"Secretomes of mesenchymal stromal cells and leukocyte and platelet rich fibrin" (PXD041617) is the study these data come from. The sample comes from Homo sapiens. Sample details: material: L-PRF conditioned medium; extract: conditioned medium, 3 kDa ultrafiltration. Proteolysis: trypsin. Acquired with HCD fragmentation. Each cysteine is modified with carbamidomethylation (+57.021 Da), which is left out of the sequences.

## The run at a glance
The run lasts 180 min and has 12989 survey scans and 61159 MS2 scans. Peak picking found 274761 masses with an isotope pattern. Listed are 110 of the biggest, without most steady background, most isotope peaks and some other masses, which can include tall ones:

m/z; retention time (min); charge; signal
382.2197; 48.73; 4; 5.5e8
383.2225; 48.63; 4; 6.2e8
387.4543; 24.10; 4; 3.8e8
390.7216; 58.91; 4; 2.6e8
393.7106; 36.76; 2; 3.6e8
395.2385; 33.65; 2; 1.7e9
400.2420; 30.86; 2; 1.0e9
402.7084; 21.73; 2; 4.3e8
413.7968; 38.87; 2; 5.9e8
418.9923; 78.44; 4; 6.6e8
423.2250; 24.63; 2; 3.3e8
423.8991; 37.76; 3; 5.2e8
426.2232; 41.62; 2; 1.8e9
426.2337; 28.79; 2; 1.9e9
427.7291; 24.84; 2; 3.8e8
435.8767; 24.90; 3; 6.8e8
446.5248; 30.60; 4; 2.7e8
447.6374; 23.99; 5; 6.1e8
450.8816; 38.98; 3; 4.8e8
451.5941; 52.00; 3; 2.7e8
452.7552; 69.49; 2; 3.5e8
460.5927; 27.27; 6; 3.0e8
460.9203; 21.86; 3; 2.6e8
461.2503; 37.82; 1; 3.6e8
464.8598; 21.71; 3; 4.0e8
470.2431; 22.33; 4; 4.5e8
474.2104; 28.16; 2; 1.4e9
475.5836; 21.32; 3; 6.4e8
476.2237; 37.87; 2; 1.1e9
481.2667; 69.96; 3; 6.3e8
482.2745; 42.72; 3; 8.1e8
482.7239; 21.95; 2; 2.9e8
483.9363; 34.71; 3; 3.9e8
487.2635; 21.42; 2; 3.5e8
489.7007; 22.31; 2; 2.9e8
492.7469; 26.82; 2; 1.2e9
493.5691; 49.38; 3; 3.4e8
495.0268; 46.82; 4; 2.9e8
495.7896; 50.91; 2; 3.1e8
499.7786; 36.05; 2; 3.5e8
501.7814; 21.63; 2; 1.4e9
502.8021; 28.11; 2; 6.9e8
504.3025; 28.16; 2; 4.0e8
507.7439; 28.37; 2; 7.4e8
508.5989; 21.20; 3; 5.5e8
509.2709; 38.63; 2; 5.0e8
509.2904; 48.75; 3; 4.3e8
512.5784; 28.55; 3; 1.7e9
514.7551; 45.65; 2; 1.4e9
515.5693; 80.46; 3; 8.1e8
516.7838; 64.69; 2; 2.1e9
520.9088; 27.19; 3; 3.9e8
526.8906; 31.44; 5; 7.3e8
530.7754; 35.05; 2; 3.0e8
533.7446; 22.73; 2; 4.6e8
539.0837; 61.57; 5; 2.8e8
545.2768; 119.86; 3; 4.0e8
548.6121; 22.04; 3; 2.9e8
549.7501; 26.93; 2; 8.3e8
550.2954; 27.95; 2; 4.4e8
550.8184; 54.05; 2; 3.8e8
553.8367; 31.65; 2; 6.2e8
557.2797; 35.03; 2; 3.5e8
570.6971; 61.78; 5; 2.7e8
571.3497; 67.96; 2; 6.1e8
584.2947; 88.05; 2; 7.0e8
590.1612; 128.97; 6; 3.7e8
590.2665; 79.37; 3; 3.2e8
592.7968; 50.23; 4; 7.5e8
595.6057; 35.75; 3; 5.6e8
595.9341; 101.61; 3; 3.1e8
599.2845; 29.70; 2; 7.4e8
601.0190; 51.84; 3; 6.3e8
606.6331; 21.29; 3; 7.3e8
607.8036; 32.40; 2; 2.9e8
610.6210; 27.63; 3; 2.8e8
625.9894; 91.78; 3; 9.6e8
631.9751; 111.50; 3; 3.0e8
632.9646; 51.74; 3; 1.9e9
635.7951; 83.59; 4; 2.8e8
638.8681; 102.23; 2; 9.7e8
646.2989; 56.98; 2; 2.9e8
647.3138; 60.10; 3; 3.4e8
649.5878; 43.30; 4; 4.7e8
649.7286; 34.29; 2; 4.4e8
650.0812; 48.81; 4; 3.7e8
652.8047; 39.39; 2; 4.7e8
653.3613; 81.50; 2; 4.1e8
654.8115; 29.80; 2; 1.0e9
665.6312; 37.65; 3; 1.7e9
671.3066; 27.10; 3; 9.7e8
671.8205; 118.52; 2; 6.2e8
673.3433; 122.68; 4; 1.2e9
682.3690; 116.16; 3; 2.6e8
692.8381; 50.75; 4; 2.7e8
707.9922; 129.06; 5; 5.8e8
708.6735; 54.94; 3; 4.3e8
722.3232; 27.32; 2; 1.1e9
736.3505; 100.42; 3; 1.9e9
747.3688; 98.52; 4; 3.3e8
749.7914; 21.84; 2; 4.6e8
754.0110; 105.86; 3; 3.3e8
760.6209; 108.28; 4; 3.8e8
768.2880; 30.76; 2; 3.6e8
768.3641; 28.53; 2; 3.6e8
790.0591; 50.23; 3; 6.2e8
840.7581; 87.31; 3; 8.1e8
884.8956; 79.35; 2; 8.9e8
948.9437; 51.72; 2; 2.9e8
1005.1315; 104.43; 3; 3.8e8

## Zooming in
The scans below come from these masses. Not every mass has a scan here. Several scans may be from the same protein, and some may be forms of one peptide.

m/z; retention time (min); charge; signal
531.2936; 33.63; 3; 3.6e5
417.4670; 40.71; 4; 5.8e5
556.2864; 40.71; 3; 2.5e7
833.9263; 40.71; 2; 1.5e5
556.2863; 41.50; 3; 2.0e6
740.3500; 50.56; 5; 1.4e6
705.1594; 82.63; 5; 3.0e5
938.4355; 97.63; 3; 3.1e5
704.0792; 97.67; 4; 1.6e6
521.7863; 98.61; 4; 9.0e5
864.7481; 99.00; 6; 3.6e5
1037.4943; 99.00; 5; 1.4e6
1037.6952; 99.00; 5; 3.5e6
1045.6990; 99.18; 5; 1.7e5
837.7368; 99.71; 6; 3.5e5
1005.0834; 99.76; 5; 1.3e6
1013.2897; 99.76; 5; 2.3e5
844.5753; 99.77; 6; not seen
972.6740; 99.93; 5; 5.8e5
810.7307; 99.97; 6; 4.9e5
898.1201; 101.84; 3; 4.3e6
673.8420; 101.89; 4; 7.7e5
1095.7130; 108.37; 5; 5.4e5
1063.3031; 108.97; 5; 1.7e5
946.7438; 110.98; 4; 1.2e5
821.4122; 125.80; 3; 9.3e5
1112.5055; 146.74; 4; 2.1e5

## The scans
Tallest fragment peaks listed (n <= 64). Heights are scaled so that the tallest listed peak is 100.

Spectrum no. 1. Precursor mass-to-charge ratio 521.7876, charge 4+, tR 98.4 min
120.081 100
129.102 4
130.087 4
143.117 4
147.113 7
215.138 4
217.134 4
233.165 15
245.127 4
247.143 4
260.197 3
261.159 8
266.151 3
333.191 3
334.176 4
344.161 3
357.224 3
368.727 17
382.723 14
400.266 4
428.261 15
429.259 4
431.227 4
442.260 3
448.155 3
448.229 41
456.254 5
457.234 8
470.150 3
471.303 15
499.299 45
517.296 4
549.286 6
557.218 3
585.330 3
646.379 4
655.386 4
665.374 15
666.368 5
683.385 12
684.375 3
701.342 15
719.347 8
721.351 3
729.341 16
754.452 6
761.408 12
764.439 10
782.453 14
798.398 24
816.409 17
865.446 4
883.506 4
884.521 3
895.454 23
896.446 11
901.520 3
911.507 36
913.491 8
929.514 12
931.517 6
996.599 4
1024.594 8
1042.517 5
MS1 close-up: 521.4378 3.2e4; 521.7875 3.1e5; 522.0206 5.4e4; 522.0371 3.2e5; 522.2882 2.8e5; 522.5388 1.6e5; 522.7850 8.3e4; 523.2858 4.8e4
Matches: no reliable match

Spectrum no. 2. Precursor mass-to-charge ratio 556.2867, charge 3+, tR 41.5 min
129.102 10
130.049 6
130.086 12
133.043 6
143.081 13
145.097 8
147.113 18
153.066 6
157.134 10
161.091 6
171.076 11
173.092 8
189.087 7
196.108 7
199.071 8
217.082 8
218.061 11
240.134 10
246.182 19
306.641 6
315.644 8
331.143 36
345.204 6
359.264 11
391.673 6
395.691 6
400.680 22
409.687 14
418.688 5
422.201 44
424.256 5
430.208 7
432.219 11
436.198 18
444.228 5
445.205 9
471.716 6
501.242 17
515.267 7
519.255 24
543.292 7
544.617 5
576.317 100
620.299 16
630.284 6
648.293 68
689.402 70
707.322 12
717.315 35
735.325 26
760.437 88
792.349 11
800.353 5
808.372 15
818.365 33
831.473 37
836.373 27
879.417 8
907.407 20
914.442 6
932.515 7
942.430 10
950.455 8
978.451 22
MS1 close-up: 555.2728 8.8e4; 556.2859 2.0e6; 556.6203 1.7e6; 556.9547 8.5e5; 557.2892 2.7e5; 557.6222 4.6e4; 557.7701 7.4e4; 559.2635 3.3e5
Matches: {"SRSTSESTAALGCLVK": "very high, 99%"}
Source protein: Immunoglobulin heavy constant gamma 2 (IGHG2, P01859) (or a close relative)
Labelled peaks:
m/z 147.113: y1
m/z 246.182: y2
m/z 359.264: y3
m/z 576.317: y5
m/z 689.402: y6
m/z 345.204: y6²⁺
m/z 760.437: y7
m/z 831.473: y8
m/z 932.515: y9
m/z 432.219: b4
m/z 519.255: b5
m/z 648.293: b6
m/z 735.325: b7
m/z 836.373: b8
m/z 418.688: b8²⁺
m/z 907.407: b9
m/z 978.451: b10
m/z 129.102: y1-H2O
m/z 130.086: y1-NH3
m/z 501.242: b5-H2O
m/z 630.284: b6-H2O
m/z 315.644: b6-H2O²⁺
m/z 717.315: b7-H2O
m/z 818.365: b8-H2O
m/z 409.687: b8-H2O²⁺
m/z 445.205: b9-H2O²⁺
m/z 620.299: a6
m/z 808.372: a8
m/z 879.417: a9
m/z 950.455: a10
m/z 143.081: internal AA
m/z 145.097: internal TA-CO
m/z 161.091: internal ST-CO
m/z 171.076: internal ST-H2O
m/z 173.092: internal TA
m/z 189.087: internal ST
m/z 199.071: internal SE-H2O
m/z 217.082: internal SE
m/z 218.061: internal GC
m/z 331.143: internal LGC
m/z 430.208: internal GCLV
m/z 444.228: internal LGCL
m/z 133.043: imm(C(cam))

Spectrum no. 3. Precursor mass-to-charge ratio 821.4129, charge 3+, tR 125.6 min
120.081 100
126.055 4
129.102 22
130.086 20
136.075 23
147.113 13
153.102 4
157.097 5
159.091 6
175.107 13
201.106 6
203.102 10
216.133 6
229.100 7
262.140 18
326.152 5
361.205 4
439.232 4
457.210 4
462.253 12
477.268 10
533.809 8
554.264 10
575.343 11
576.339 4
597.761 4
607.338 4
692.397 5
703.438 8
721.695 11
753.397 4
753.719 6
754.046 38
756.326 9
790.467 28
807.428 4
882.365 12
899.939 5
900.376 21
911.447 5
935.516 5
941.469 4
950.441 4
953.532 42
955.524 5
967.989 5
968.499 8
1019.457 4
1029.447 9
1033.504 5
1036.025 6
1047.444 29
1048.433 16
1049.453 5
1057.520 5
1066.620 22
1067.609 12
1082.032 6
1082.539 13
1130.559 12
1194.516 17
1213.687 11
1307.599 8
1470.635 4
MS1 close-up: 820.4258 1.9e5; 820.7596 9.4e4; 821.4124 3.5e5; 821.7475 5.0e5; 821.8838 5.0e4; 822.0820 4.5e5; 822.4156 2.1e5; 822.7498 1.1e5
Matches: {"TTPPMLDSDGSFFLYSKLTVDK": "very high, 99%"}
Source protein: Immunoglobulin heavy constant gamma 2 (IGHG2, P01859) (or a close relative)
Labelled peaks:
m/z 147.113: y1
m/z 262.140: y2
m/z 361.205: y3
m/z 462.253: y4
m/z 575.343: y5
m/z 703.438: y6
m/z 790.467: y7
m/z 953.532: y8
m/z 477.268: y8²⁺
m/z 1066.620: y9
m/z 533.809: y9²⁺
m/z 1213.687: y10
m/z 607.338: y10²⁺
m/z 911.447: y16²⁺
m/z 967.989: y17²⁺
m/z 1033.504: y18²⁺
m/z 1082.032: y19²⁺
m/z 721.695: y19³⁺
m/z 1130.559: y20²⁺
m/z 754.046: y20³⁺
m/z 203.102: b2
m/z 129.102: y1-H2O
m/z 130.086: y1-NH3
m/z 935.516: y8-H2O
m/z 175.107: a2
m/z 201.106: internal PM-CO
m/z 216.133: internal SK
m/z 229.100: internal PM
m/z 326.152: internal PPM
m/z 457.210: internal PMLD
m/z 554.264: internal PPMLD
m/z 120.081: imm(F)
m/z 136.075: imm(Y)
m/z 968.499: y17²⁺+i
m/z 1082.539: y19²⁺+i

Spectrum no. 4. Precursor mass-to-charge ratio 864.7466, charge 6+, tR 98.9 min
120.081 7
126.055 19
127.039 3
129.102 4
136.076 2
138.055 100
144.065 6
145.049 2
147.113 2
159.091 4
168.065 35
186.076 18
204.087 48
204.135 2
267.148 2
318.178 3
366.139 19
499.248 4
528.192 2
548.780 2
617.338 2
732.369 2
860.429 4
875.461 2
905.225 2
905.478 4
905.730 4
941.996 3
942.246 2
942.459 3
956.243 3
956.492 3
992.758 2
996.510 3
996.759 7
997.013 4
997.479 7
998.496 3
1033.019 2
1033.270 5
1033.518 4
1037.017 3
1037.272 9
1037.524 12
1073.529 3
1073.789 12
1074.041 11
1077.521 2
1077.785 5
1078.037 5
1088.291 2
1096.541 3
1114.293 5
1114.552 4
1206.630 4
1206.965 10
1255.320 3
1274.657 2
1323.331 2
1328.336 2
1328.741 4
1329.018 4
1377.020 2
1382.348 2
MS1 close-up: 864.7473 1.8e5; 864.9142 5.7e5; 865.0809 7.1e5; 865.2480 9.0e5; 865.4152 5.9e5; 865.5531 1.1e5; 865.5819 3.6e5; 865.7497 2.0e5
Matches: {"TKPREEQFN[Glycan:HexNAc4Hex5Fuc1]STFRVVSVLTVVHQDWLNGK": "high, 90%"}
Source protein: Immunoglobulin heavy constant gamma 2 (IGHG2, P01859)
Labelled peaks:
m/z 147.113: y1
m/z 204.135: y2
m/z 318.178: y3
m/z 617.338: y5
m/z 732.369: y6
m/z 860.429: y7
m/z 997.479: y8
m/z 499.248: y8²⁺
m/z 548.780: y9²⁺
m/z 129.102: y1-H2O
m/z 998.496: b8-H2O
m/z 138.055: HexNAc fragment
m/z 144.065: HexNAc fragment
m/z 168.065: HexNAc-2H2O
m/z 186.076: HexNAc-H2O
m/z 204.087: HexNAc
m/z 366.139: HexHexNAc
m/z 528.192: Hex2HexNAc
m/z 905.225: Y1⁴⁺
m/z 996.510: Y3⁴⁺
m/z 1037.017: Y4⁴⁺
m/z 1206.630: Y1³⁺
m/z 1255.320: Y1+Fuc³⁺
m/z 1328.336: Y3³⁺
m/z 1382.348: Y4³⁺
m/z 120.081: imm(F)
m/z 159.091: imm(W)
m/z 905.478: Y1⁴⁺+i
m/z 905.730: Y1⁴⁺+2i
m/z 996.759: Y3⁴⁺+i
m/z 997.013: Y3⁴⁺+2i
m/z 1037.272: Y4⁴⁺+i
m/z 1037.524: Y4⁴⁺+2i
m/z 1206.965: Y1³⁺+i

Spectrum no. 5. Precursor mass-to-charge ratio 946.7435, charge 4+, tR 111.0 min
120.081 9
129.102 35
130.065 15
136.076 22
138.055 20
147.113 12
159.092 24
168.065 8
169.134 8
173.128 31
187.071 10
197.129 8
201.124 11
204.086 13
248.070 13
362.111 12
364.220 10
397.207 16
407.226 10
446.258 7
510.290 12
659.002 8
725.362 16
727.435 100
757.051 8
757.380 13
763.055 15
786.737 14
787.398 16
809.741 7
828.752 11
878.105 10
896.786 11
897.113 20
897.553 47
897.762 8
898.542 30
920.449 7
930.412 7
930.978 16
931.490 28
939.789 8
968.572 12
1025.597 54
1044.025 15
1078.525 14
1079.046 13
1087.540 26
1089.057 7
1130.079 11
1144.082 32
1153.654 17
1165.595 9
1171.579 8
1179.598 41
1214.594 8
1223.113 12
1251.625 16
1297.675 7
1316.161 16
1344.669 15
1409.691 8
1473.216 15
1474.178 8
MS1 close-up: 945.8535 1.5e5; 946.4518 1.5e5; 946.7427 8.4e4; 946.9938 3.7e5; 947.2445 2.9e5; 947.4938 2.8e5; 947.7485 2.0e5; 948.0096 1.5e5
Matches: {"[Acetyl]-GTPGEGLGRCSHALIRGVPESLASGEGAGAGLPALDLAK": "high, 90%"}
Source protein: Putative hydrolase DDAH2 (DDAH2, O95865)
Labelled peaks:
m/z 147.113: y1
m/z 446.258: y4
m/z 727.435: y7
m/z 364.220: y7²⁺
m/z 968.572: y10
m/z 1025.597: y11
m/z 1153.654: y13
m/z 930.978: b18²⁺
m/z 1044.025: b20²⁺
m/z 1087.540: b21²⁺
m/z 725.362: b21³⁺
m/z 1144.082: b22²⁺
m/z 763.055: b22³⁺
m/z 1179.598: b23²⁺
m/z 786.737: b23³⁺
m/z 1223.113: b24²⁺
m/z 1251.625: b25²⁺
m/z 1316.161: b26²⁺
m/z 1344.669: b27²⁺
m/z 896.786: b27³⁺
m/z 920.449: b28³⁺
m/z 129.102: y1-H2O
m/z 201.124: y2-NH3
m/z 1078.525: b21-H2O²⁺
m/z 1214.594: b24-NH3²⁺
m/z 169.134: internal VP-CO
m/z 187.071: internal GE
m/z 197.129: internal VP
m/z 248.070: internal CS
m/z 397.207: internal PALD
m/z 510.290: internal PALDL
m/z 897.113: b27³⁺+i

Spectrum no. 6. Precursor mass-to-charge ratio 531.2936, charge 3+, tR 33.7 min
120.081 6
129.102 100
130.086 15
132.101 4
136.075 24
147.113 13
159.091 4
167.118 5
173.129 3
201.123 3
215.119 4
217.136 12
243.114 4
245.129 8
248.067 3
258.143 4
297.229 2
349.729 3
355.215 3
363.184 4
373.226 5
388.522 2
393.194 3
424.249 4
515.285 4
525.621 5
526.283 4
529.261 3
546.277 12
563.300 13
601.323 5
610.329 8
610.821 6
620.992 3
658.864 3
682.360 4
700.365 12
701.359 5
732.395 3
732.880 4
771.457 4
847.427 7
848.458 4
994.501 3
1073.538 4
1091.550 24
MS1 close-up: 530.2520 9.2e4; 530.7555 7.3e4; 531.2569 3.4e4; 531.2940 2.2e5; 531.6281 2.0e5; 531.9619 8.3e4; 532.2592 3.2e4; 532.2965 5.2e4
Matches: {"KMIKPFFHSLSEK": "very high, 99%"}
Source protein: Thioredoxin (TXN, P10599)
Labelled peaks:
m/z 147.113: y1
m/z 363.184: y3
m/z 563.300: y5
m/z 700.365: y6
m/z 847.427: y7
m/z 994.501: y8
m/z 1091.550: y9
m/z 546.277: y9²⁺
m/z 610.329: y10²⁺
m/z 732.395: y12²⁺
m/z 373.226: b3
m/z 515.285: b8²⁺
m/z 658.864: b11²⁺
m/z 129.102: y1-H2O
m/z 130.086: y1-NH3
m/z 258.143: y2-H2O
m/z 682.360: y6-H2O
m/z 1073.538: y9-H2O
m/z 601.323: y10-H2O²⁺
m/z 243.114: b2-NH3
m/z 355.215: b3-H2O
m/z 525.621: precursor-NH3³⁺
m/z 173.129: internal SL-CO
m/z 201.123: internal SL
m/z 245.129: internal PF
m/z 120.081: imm(F)

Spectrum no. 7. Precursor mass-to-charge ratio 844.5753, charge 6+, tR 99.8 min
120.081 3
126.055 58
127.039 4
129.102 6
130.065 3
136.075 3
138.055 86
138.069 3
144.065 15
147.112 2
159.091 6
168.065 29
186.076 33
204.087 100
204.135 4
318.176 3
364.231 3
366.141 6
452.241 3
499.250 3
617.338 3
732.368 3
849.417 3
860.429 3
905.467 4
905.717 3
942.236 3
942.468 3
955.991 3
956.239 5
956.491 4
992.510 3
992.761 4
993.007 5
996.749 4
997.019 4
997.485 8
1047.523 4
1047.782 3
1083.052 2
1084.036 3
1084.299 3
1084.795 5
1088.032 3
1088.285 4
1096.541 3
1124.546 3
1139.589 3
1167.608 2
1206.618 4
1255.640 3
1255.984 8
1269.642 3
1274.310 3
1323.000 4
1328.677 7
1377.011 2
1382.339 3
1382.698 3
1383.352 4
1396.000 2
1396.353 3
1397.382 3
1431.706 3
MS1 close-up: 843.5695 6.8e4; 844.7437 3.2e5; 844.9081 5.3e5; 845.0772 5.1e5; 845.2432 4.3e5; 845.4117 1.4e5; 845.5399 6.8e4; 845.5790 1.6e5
Matches: {"TKPREEQFNSTFRVVSVLTVVHQDWLNGK carrying about 1648 Da of N-glycan of unsettled composition": "high, 90%"}
Source protein: Immunoglobulin heavy constant gamma 2 (IGHG2, P01859)
Labelled peaks:
m/z 147.112: y1
m/z 204.135: y2
m/z 318.176: y3
m/z 617.338: y5
m/z 732.368: y6
m/z 860.429: y7
m/z 997.485: y8
m/z 499.250: y8²⁺
m/z 1096.541: y9
m/z 129.102: y1-H2O
m/z 138.055: HexNAc fragment
m/z 144.065: HexNAc fragment
m/z 168.065: HexNAc-2H2O
m/z 186.076: HexNAc-H2O
m/z 204.087: HexNAc
m/z 366.141: HexHexNAc
m/z 955.991: Y2⁴⁺
m/z 992.510: Y2+Fuc⁴⁺
m/z 1206.618: Y1³⁺
m/z 1274.310: Y2³⁺
m/z 1323.000: Y2+Fuc³⁺
m/z 1382.339: Y4³⁺
m/z 120.081: imm(F)
m/z 159.091: imm(W)
m/z 956.239: Y2⁴⁺+i
m/z 956.491: Y2⁴⁺+2i
m/z 992.761: Y2+Fuc⁴⁺+i
m/z 993.007: Y2+Fuc⁴⁺+2i

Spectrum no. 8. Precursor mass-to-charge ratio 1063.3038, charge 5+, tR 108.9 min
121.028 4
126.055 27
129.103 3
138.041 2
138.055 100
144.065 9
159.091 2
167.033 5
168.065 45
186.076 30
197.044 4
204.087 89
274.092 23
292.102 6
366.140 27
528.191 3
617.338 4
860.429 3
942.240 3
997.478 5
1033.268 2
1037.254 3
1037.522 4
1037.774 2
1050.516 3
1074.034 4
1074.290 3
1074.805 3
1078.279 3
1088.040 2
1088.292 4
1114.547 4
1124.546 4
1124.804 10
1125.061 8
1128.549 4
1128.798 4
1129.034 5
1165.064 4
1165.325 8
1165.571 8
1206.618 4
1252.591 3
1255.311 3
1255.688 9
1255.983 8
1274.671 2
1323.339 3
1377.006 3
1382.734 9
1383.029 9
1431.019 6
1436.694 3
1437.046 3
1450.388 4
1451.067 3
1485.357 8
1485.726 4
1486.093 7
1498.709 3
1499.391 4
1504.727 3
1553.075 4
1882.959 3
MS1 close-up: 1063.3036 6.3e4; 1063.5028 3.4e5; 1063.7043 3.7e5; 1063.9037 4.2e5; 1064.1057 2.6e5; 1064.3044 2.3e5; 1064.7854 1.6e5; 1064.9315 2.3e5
Matches: unknown

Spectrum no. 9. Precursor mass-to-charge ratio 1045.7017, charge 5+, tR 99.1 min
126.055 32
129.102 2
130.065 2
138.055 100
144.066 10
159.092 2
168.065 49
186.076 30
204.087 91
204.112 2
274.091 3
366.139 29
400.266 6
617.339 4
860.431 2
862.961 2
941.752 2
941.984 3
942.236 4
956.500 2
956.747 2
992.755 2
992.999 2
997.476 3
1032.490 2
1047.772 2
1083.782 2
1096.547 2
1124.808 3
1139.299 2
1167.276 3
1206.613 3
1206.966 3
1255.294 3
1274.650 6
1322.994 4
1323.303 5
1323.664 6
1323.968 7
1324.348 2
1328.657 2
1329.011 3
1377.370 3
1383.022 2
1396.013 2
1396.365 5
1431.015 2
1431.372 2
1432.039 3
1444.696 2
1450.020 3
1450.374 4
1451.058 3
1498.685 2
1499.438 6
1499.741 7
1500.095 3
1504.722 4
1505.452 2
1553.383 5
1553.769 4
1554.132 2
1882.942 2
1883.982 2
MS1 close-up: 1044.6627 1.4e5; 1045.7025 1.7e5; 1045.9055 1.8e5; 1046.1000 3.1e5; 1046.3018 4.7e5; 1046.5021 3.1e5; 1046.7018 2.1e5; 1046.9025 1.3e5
Matches: unidentified

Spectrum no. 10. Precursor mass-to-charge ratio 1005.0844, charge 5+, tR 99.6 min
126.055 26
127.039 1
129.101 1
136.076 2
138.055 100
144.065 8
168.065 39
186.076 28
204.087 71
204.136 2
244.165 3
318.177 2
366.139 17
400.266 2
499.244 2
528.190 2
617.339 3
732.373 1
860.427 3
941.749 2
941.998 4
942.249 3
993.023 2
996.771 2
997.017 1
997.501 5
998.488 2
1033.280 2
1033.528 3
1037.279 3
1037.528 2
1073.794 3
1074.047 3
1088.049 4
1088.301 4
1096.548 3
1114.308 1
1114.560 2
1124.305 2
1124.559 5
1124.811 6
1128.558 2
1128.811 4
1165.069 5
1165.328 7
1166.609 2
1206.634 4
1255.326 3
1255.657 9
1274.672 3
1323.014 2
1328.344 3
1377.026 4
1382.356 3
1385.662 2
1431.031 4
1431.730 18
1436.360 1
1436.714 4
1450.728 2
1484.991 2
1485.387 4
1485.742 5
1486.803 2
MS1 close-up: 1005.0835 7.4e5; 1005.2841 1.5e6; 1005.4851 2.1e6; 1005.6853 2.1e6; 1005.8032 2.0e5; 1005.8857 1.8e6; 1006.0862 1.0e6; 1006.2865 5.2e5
Matches: {"TKPREEQFN[Glycan:HexNAc4Hex4Fuc1]STFRVVSVLTVVHQDWLNGK": "high, 90%"}
Source protein: Immunoglobulin heavy constant gamma 2 (IGHG2, P01859)
Labelled peaks:
m/z 204.136: y2
m/z 318.177: y3
m/z 617.339: y5
m/z 732.373: y6
m/z 860.427: y7
m/z 997.501: y8
m/z 499.244: y8²⁺
m/z 1096.548: y9
m/z 129.101: y1-H2O
m/z 998.488: b8-H2O
m/z 138.055: HexNAc fragment
m/z 144.065: HexNAc fragment
m/z 168.065: HexNAc-2H2O
m/z 186.076: HexNAc-H2O
m/z 204.087: HexNAc
m/z 366.139: HexHexNAc
m/z 528.190: Hex2HexNAc
m/z 941.749: Y1+Fuc⁴⁺
m/z 1206.634: Y1³⁺
m/z 1255.326: Y1+Fuc³⁺
m/z 1323.014: Y2+Fuc³⁺
m/z 1328.344: Y3³⁺
m/z 1382.356: Y4³⁺
m/z 1436.360: Y5³⁺
m/z 941.998: Y1+Fuc⁴⁺+i
m/z 942.249: Y1+Fuc⁴⁺+2i
m/z 1255.657: Y1+Fuc³⁺+i

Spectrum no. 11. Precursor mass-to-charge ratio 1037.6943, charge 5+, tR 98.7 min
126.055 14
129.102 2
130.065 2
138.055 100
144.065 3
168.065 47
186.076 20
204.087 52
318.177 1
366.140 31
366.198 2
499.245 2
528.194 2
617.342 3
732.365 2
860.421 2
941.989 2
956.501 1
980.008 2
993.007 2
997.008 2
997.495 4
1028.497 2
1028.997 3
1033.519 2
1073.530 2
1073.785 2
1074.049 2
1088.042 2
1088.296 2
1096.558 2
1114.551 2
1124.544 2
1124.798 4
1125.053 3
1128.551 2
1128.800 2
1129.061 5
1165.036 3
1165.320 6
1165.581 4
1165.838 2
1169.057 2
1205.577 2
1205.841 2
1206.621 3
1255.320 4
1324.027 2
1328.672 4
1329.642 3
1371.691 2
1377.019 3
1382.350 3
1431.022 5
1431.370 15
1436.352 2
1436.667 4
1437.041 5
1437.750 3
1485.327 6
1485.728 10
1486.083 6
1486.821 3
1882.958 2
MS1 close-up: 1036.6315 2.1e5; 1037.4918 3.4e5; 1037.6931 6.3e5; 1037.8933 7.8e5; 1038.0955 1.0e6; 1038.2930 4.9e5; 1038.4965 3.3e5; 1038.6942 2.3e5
Matches: {"TKPREEQFN[Glycan:HexNAc4Hex5Fuc1]STFRVVSVLTVVHQDWLNGK isolated at M+1": "high, 90%"}
Source protein: Immunoglobulin heavy constant gamma 2 (IGHG2, P01859)
Labelled peaks:
m/z 318.177: y3
m/z 617.342: y5
m/z 732.365: y6
m/z 860.421: y7
m/z 997.495: y8
m/z 499.245: y8²⁺
m/z 1096.558: y9
m/z 129.102: y1-H2O
m/z 138.055: HexNAc fragment
m/z 144.065: HexNAc fragment
m/z 168.065: HexNAc-2H2O
m/z 186.076: HexNAc-H2O
m/z 204.087: HexNAc
m/z 366.140: HexHexNAc
m/z 528.194: Hex2HexNAc
m/z 1206.621: Y1³⁺
m/z 1255.320: Y1+Fuc³⁺
m/z 1382.350: Y4³⁺
m/z 1436.352: Y5³⁺

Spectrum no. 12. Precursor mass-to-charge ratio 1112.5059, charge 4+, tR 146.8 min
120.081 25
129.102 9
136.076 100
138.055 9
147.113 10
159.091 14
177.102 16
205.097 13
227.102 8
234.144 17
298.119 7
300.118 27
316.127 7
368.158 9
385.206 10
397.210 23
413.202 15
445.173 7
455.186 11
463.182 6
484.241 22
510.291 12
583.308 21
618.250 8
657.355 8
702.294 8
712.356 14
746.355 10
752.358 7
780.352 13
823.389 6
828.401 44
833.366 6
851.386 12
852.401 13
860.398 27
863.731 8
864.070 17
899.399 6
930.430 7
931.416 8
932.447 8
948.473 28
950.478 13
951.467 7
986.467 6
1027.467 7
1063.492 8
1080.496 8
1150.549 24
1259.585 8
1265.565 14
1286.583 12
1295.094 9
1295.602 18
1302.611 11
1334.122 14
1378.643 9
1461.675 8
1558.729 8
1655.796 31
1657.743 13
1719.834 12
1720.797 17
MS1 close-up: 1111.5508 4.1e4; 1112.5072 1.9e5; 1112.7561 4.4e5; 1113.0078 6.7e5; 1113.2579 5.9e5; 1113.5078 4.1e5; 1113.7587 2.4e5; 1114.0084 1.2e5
Matches: {"GFYPSDISVEWESNGQPENNYKTTPPMLDSDGSFFLYSK": "high, 90%"}
Source protein: Immunoglobulin heavy constant gamma 2 (IGHG2, P01859)
Labelled peaks:
m/z 147.113: y1
m/z 234.144: y2
m/z 397.210: y3
m/z 510.291: y4
m/z 657.355: y5
m/z 948.473: y8
m/z 1063.492: y9
m/z 1150.549: y10
m/z 1265.565: y11
m/z 1378.643: y12
m/z 852.401: y15²⁺
m/z 205.097: b2
m/z 368.158: b3
m/z 780.352: b7
m/z 129.102: y1-H2O
m/z 746.355: y13-H2O²⁺
m/z 177.102: a2
m/z 752.358: a7
m/z 300.118: internal PSD
m/z 413.202: internal PSDI
m/z 445.173: internal EWE
m/z 455.186: internal PENN
m/z 463.182: internal YPSD
m/z 618.250: internal PENNY
m/z 120.081: imm(F)
m/z 136.076: imm(Y)
m/z 159.091: imm(W)

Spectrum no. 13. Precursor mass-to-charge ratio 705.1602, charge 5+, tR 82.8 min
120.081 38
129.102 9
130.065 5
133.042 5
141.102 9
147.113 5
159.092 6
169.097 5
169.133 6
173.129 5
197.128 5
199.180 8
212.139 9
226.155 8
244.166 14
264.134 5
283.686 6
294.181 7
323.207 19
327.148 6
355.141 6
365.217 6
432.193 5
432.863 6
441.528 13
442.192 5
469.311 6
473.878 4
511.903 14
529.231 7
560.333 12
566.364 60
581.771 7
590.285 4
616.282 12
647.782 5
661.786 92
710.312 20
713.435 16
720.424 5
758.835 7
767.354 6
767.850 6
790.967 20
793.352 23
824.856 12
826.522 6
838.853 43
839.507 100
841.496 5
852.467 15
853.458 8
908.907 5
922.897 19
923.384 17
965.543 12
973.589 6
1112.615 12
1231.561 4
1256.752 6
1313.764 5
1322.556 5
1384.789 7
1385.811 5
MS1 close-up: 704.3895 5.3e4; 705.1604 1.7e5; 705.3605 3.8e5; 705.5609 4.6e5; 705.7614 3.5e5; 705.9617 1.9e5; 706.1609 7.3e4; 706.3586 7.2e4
Matches: {"TVERKCCVECPPCPAPPVAGPSVFLFPPKPK": "very high, 99%"}
Source protein: Immunoglobulin heavy constant gamma 2 (IGHG2, P01859)
Labelled peaks:
m/z 147.113: y1
m/z 244.166: y2
m/z 469.311: y4
m/z 566.364: y5
m/z 283.686: y5²⁺
m/z 713.435: y6
m/z 826.522: y7
m/z 973.589: y8
m/z 1256.752: y11
m/z 1313.764: y12
m/z 1384.789: y13
m/z 790.967: y15²⁺
m/z 581.771: b9²⁺
m/z 1322.556: b10
m/z 661.786: b10²⁺
m/z 441.528: b10³⁺
m/z 710.312: b11²⁺
m/z 473.878: b11³⁺
m/z 758.835: b12²⁺
m/z 838.853: b13²⁺
m/z 922.897: b15²⁺
m/z 129.102: y1-H2O
m/z 226.155: y2-H2O
m/z 173.129: a2
m/z 141.102: internal PA-CO
m/z 169.097: internal PA
m/z 169.133: internal PV-CO
m/z 197.128: internal PV
m/z 294.181: internal PPV
m/z 323.207: internal PPK
m/z 355.141: internal CPP
m/z 365.217: internal APPV
m/z 120.081: imm(F)
m/z 133.042: imm(C(cam))

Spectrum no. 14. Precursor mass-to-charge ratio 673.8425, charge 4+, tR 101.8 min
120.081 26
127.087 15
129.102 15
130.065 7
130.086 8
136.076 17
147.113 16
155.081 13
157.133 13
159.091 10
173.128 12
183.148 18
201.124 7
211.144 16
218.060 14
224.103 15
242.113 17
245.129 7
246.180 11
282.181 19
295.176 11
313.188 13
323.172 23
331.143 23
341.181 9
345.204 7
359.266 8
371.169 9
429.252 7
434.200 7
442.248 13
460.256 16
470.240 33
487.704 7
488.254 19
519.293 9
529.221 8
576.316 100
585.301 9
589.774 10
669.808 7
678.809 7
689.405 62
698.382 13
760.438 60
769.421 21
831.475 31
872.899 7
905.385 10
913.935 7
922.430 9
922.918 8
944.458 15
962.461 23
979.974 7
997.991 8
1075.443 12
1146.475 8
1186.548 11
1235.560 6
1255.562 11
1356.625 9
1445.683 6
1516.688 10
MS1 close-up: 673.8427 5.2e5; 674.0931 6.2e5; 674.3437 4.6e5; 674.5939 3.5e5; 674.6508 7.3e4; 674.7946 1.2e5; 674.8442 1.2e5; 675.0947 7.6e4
Compared with scan 2, this peptide measures about 1025.50 Da heavier. Shared peaks include scan 2's y1, y2, y3, y5, y6, y6²⁺, y7 and y8.
Matches: {"GPSVFPLAPCSRSTSESTAALGCLVK": "very high, 99%"}
Source protein: Immunoglobulin heavy constant gamma 2 (IGHG2, P01859) (or a close relative)
Labelled peaks:
m/z 147.113: y1
m/z 246.180: y2
m/z 359.266: y3
m/z 519.293: y4
m/z 576.316: y5
m/z 689.405: y6
m/z 345.204: y6²⁺
m/z 760.438: y7
m/z 831.475: y8
m/z 913.935: y17²⁺
m/z 962.461: y18²⁺
m/z 997.991: y19²⁺
m/z 155.081: b2
m/z 242.113: b3
m/z 341.181: b4
m/z 488.254: b5
m/z 585.301: b6
m/z 698.382: b7
m/z 769.421: b8
m/z 129.102: y1-H2O
m/z 130.086: y1-NH3
m/z 224.103: b3-H2O
m/z 323.172: b4-H2O
m/z 470.240: b5-H2O
m/z 922.430: b18-H2O²⁺
m/z 922.918: b18-NH3²⁺
m/z 127.087: a2
m/z 313.188: a4
m/z 460.256: a5
m/z 183.148: internal PL-CO
m/z 211.144: internal PL
m/z 218.060: internal GC
m/z 245.129: internal FP
m/z 282.181: internal PLA
m/z 331.143: internal LGC
m/z 429.252: internal FPLA
m/z 120.081: imm(F)

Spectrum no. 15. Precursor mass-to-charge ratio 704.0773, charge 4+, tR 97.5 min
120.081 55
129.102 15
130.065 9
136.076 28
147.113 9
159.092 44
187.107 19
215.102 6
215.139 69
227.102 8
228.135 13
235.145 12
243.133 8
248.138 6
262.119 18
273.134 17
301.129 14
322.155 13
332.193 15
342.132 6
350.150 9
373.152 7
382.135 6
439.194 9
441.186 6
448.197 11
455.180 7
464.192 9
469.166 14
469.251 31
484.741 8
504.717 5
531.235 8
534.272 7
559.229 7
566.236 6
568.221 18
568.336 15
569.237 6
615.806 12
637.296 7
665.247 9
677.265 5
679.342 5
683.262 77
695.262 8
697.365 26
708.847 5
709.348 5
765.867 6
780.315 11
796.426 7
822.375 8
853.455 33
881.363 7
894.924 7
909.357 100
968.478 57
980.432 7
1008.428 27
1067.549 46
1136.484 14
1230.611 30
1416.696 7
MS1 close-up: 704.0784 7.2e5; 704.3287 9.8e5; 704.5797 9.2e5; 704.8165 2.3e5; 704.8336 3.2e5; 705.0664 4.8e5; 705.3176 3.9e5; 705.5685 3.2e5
Matches: {"DVSHEDPEVQFNWYVDGVEVHNAK": "very high, 99%"}
Source protein: Immunoglobulin heavy constant gamma 2 (IGHG2, P01859)
Labelled peaks:
m/z 147.113: y1
m/z 332.193: y3
m/z 469.251: y4
m/z 697.365: y6
m/z 796.426: y7
m/z 853.455: y8
m/z 968.478: y9
m/z 484.741: y9²⁺
m/z 1067.549: y10
m/z 534.272: y10²⁺
m/z 1230.611: y11
m/z 615.806: y11²⁺
m/z 1416.696: y12
m/z 708.847: y12²⁺
m/z 765.867: y13²⁺
m/z 215.102: b2
m/z 439.194: b4
m/z 683.262: b6
m/z 342.132: b6²⁺
m/z 780.315: b7
m/z 909.357: b8
m/z 455.180: b8²⁺
m/z 1008.428: b9
m/z 504.717: b9²⁺
m/z 1136.484: b10
m/z 129.102: y1-H2O
m/z 679.342: y6-H2O
m/z 894.924: y15-NH3²⁺
m/z 665.247: b6-H2O
m/z 187.107: a2
m/z 881.363: a8
m/z 980.432: a9
m/z 227.102: internal PE
m/z 228.135: internal VQ
m/z 262.119: internal FN
m/z 273.134: internal NW-CO
m/z 301.129: internal NW
m/z 322.155: internal WY-CO
m/z 350.150: internal WY
m/z 382.135: internal HED
m/z 448.197: internal FNW
m/z 464.192: internal NWY
m/z 469.166: internal SHED
m/z 120.081: imm(F)
m/z 136.076: imm(Y)
m/z 159.092: imm(W)
m/z 709.348: y12²⁺+i

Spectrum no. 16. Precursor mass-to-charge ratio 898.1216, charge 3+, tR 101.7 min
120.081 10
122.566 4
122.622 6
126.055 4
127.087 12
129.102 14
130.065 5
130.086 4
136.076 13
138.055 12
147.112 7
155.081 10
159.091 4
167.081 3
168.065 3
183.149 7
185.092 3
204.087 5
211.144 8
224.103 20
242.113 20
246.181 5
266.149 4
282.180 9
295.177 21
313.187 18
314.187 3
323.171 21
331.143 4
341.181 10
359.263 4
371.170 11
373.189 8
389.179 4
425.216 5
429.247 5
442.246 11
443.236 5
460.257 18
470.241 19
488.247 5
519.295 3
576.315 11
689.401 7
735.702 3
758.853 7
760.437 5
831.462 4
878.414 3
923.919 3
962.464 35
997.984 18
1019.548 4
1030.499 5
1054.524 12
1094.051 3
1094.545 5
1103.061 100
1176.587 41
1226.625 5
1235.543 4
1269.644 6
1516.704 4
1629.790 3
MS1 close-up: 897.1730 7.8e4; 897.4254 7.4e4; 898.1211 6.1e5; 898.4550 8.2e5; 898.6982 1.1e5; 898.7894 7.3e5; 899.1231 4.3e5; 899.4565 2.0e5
The same neutral mass as scan 14, at another charge and at about the same time. Shared peaks include that scan's y2, y3, y4, y5, y6, y7, y18²⁺ and y19²⁺.
Matches: {"GPSVFPLAPCSRSTSESTAALGCLVK": "very high, 99%"}
Source protein: Immunoglobulin heavy constant gamma 2 (IGHG2, P01859) (or a close relative)
Labelled peaks:
m/z 147.112: y1
m/z 246.181: y2
m/z 359.263: y3
m/z 519.295: y4
m/z 576.315: y5
m/z 689.401: y6
m/z 760.437: y7
m/z 1019.548: y10
m/z 962.464: y18²⁺
m/z 997.984: y19²⁺
m/z 1054.524: y20²⁺
m/z 1103.061: y21²⁺
m/z 1176.587: y22²⁺
m/z 155.081: b2
m/z 242.113: b3
m/z 341.181: b4
m/z 488.247: b5
m/z 1269.644: b12
m/z 129.102: y1-H2O
m/z 130.086: y1-NH3
m/z 1094.051: y21-H2O²⁺
m/z 1094.545: y21-NH3²⁺
m/z 224.103: b3-H2O
m/z 323.171: b4-H2O
m/z 470.241: b5-H2O
m/z 127.087: a2
m/z 313.187: a4
m/z 460.257: a5
m/z 167.081: internal PS-H2O
m/z 183.149: internal PL-CO
m/z 185.092: internal PS
m/z 211.144: internal PL
m/z 282.180: internal PLA
m/z 331.143: internal LGC
m/z 373.189: internal CLV
m/z 429.247: internal FPLA
m/z 120.081: imm(F)

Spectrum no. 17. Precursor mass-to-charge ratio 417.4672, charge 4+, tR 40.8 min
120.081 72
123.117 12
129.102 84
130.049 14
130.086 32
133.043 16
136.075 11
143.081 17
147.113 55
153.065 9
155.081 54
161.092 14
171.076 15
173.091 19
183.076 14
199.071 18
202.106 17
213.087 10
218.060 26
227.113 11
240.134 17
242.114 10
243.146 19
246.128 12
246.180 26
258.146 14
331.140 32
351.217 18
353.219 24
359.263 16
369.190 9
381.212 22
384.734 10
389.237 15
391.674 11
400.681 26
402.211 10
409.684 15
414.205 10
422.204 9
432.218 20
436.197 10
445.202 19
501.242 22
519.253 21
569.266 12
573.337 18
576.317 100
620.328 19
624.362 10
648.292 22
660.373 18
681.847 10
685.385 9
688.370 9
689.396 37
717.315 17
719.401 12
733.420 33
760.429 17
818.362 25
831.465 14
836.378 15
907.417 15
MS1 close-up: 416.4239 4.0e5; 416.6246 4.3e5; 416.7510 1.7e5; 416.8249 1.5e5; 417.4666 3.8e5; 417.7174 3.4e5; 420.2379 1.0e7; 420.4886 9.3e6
Same neutral mass as scan 2, at another charge. Shared peaks include that scan's b9, y1, y2, y3, y5, y6, y7 and y8.
Matches: {"SRSTSESTAALGCLVK": "very high, 99%"}
Source protein: Immunoglobulin heavy constant gamma 2 (IGHG2, P01859) (or a close relative)
Labelled peaks:
m/z 147.113: y1
m/z 246.180: y2
m/z 359.263: y3
m/z 576.317: y5
m/z 689.396: y6
m/z 760.429: y7
m/z 831.465: y8
m/z 432.218: b4
m/z 519.253: b5
m/z 648.292: b6
m/z 836.378: b8
m/z 907.417: b9
m/z 129.102: y1-H2O
m/z 130.086: y1-NH3
m/z 227.113: b2-NH3
m/z 414.205: b4-H2O
m/z 501.242: b5-H2O
m/z 717.315: b7-H2O
m/z 818.362: b8-H2O
m/z 409.684: b8-H2O²⁺
m/z 445.202: b9-H2O²⁺
m/z 331.140: internal LGC
m/z 133.043: imm(C(cam))

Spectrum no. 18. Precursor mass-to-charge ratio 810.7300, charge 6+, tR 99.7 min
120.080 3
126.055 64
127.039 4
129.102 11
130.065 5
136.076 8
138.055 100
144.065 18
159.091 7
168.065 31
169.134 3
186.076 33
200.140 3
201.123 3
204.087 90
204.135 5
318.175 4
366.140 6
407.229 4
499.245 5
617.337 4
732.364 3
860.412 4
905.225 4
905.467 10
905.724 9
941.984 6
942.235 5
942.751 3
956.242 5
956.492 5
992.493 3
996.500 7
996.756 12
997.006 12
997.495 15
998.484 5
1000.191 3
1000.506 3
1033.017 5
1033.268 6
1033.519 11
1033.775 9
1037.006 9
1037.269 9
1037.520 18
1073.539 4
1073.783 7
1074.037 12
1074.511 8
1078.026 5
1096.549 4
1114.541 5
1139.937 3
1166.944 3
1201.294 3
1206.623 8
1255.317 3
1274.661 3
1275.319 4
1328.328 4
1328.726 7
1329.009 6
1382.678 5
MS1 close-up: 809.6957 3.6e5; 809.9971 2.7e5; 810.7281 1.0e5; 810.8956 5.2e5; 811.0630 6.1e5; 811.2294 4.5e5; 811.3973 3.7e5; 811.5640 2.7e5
Matches: {"TKPREEQFN[Glycan:HexNAc4Hex3Fuc1]STFRVVSVLTVVHQDWLNGK": "high, 90%"}
Source protein: Immunoglobulin heavy constant gamma 2 (IGHG2, P01859)
Labelled peaks:
m/z 204.135: y2
m/z 318.175: y3
m/z 617.337: y5
m/z 732.364: y6
m/z 860.412: y7
m/z 499.245: y8²⁺
m/z 1096.549: y9
m/z 129.102: y1-H2O
m/z 138.055: HexNAc fragment
m/z 144.065: HexNAc fragment
m/z 168.065: HexNAc-2H2O
m/z 186.076: HexNAc-H2O
m/z 204.087: HexNAc
m/z 366.140: HexHexNAc
m/z 905.225: Y1⁴⁺
m/z 992.493: Y2+Fuc⁴⁺
m/z 996.500: Y3⁴⁺
m/z 1037.006: Y4⁴⁺
m/z 1206.623: Y1³⁺
m/z 1255.317: Y1+Fuc³⁺
m/z 1328.328: Y3³⁺
m/z 201.123: internal TV
m/z 120.080: imm(F)
m/z 159.091: imm(W)
m/z 996.756: Y3⁴⁺+i
m/z 997.006: Y3⁴⁺+2i

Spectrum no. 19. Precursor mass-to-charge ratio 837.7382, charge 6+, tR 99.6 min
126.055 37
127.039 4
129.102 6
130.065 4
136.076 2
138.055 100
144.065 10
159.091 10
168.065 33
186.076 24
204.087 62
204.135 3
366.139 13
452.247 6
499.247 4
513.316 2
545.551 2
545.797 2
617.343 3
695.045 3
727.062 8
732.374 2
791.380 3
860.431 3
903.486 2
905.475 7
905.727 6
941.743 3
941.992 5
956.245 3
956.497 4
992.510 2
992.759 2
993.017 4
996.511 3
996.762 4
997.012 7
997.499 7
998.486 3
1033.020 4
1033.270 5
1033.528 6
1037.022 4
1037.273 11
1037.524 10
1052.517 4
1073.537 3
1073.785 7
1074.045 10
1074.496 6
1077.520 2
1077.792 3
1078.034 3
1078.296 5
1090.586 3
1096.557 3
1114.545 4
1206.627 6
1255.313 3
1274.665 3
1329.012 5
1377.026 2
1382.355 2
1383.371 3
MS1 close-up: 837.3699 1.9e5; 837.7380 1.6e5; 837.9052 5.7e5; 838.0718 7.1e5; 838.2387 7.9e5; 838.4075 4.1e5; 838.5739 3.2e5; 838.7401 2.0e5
Matches: {"TKPREEQFN[Glycan:HexNAc4Hex4Fuc1]STFRVVSVLTVVHQDWLNGK": "high, 90%"}
Source protein: Immunoglobulin heavy constant gamma 2 (IGHG2, P01859)
Labelled peaks:
m/z 204.135: y2
m/z 617.343: y5
m/z 732.374: y6
m/z 860.431: y7
m/z 997.499: y8
m/z 499.247: y8²⁺
m/z 1096.557: y9
m/z 129.102: y1-H2O
m/z 138.055: HexNAc fragment
m/z 144.065: HexNAc fragment
m/z 168.065: HexNAc-2H2O
m/z 186.076: HexNAc-H2O
m/z 204.087: HexNAc
m/z 366.139: HexHexNAc
m/z 941.743: Y1+Fuc⁴⁺
m/z 992.510: Y2+Fuc⁴⁺
m/z 996.511: Y3⁴⁺
m/z 1037.022: Y4⁴⁺
m/z 1206.627: Y1³⁺
m/z 1255.313: Y1+Fuc³⁺
m/z 1382.355: Y4³⁺
m/z 159.091: imm(W)
m/z 941.992: Y1+Fuc⁴⁺+i
m/z 992.759: Y2+Fuc⁴⁺+i
m/z 993.017: Y2+Fuc⁴⁺+2i
m/z 996.762: Y3⁴⁺+i
m/z 997.012: Y3⁴⁺+2i
m/z 1037.273: Y4⁴⁺+i
m/z 1037.524: Y4⁴⁺+2i

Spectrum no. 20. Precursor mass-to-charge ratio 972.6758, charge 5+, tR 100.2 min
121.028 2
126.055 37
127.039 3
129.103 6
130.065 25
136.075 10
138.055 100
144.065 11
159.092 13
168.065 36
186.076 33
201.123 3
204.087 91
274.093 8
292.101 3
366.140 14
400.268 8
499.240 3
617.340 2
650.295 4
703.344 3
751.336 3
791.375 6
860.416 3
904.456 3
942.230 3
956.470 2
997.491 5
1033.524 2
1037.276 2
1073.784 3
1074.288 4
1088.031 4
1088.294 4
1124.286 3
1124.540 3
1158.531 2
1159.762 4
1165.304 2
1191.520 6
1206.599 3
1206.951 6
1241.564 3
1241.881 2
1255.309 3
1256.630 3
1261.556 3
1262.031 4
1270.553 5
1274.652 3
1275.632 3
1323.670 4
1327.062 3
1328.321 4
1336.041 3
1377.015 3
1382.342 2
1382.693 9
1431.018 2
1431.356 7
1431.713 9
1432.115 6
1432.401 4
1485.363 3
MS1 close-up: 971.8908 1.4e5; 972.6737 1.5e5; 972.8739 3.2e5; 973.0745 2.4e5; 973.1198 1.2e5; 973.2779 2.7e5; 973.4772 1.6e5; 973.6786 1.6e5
Matches: unknown

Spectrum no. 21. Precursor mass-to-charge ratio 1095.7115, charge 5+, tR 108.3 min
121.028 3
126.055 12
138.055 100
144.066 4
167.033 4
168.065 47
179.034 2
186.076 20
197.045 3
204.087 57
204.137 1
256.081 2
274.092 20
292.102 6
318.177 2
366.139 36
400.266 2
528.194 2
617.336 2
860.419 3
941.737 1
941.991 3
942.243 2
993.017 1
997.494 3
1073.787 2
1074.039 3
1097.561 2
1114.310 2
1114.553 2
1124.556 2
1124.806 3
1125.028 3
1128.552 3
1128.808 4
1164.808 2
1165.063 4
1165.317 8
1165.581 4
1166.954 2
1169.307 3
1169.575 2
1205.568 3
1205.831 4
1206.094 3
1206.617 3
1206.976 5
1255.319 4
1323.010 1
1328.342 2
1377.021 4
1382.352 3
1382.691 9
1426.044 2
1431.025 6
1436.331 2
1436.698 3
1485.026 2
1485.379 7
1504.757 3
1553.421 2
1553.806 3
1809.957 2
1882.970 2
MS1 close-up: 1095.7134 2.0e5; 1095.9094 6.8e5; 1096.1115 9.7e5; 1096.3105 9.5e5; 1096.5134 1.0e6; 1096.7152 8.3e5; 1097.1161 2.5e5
Matches: none found

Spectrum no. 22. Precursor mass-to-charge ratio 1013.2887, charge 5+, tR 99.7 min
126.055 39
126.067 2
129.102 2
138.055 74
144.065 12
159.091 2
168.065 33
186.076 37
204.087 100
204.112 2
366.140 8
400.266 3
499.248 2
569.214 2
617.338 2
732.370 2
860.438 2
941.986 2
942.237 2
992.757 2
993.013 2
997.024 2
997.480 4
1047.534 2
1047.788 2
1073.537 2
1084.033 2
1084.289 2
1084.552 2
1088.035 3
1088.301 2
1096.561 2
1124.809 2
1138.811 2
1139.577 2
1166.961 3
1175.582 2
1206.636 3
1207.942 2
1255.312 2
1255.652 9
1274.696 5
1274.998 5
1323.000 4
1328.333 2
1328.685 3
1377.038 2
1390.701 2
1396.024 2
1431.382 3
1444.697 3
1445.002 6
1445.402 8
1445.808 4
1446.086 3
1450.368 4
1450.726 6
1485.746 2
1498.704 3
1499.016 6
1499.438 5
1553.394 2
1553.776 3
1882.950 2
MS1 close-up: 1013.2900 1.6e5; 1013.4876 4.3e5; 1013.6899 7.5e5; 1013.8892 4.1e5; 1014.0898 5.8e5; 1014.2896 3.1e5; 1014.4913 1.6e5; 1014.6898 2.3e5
Matches: unidentified

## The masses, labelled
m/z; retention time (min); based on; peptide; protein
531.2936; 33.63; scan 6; KMIKPFFHSLSEK; TXN
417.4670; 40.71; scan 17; SRSTSESTAALGCLVK; IGHG2 (or a close relative)
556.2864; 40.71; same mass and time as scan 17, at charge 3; SRSTSESTAALGCLVK; IGHG2 (or a close relative)
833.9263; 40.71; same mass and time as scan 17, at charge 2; SRSTSESTAALGCLVK; IGHG2 (or a close relative)
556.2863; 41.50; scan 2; SRSTSESTAALGCLVK; IGHG2 (or a close relative)
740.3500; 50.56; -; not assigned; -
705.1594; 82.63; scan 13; TVERKCCVECPPCPAPPVAGPSVFLFPPKPK; IGHG2
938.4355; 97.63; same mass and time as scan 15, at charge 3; DVSHEDPEVQFNWYVDGVEVHNAK; IGHG2
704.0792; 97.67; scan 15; DVSHEDPEVQFNWYVDGVEVHNAK; IGHG2
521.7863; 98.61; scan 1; not assigned; -
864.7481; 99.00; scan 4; TKPREEQFN[Glycan:HexNAc4Hex5Fuc1]STFRVVSVLTVVHQDWLNGK; IGHG2
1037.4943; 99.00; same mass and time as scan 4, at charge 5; TKPREEQFN[Glycan:HexNAc4Hex5Fuc1]STFRVVSVLTVVHQDWLNGK; IGHG2
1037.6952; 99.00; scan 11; TKPREEQFN[Glycan:HexNAc4Hex5Fuc1]STFRVVSVLTVVHQDWLNGK isolated at M+1; IGHG2
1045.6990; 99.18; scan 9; not assigned; -
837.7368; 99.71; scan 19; TKPREEQFN[Glycan:HexNAc4Hex4Fuc1]STFRVVSVLTVVHQDWLNGK; IGHG2
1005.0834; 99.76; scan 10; TKPREEQFN[Glycan:HexNAc4Hex4Fuc1]STFRVVSVLTVVHQDWLNGK; IGHG2
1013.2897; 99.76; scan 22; not assigned; -
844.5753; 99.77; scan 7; TKPREEQFNSTFRVVSVLTVVHQDWLNGK plus an N-glycan near 1648 Da; its composition is open; IGHG2
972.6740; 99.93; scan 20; not assigned; -
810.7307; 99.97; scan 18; TKPREEQFN[Glycan:HexNAc4Hex3Fuc1]STFRVVSVLTVVHQDWLNGK; IGHG2
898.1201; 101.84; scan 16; GPSVFPLAPCSRSTSESTAALGCLVK; IGHG2 (or a close relative)
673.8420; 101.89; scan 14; GPSVFPLAPCSRSTSESTAALGCLVK; IGHG2 (or a close relative)
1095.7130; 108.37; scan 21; not assigned; -
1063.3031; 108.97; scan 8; not assigned; -
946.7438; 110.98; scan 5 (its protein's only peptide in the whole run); [Acetyl]-GTPGEGLGRCSHALIRGVPESLASGEGAGAGLPALDLAK; DDAH2 (rests on one peptide)
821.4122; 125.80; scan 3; TTPPMLDSDGSFFLYSKLTVDK; IGHG2 (or a close relative)
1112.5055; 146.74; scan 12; GFYPSDISVEWESNGQPENNYKTTPPMLDSDGSFFLYSK; IGHG2

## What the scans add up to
- Scans 2, 3, 4, 7, 10, 11, 12, 13, 14, 15, 16, 17, 18 and 19: 7 peptides of Immunoglobulin heavy constant gamma 2 (IGHG2, P01859). These scans cover residues 5-30, 97-127, 144-196 and 250-293 of its 395 residues. 3 of the peptides could also come from a close relative.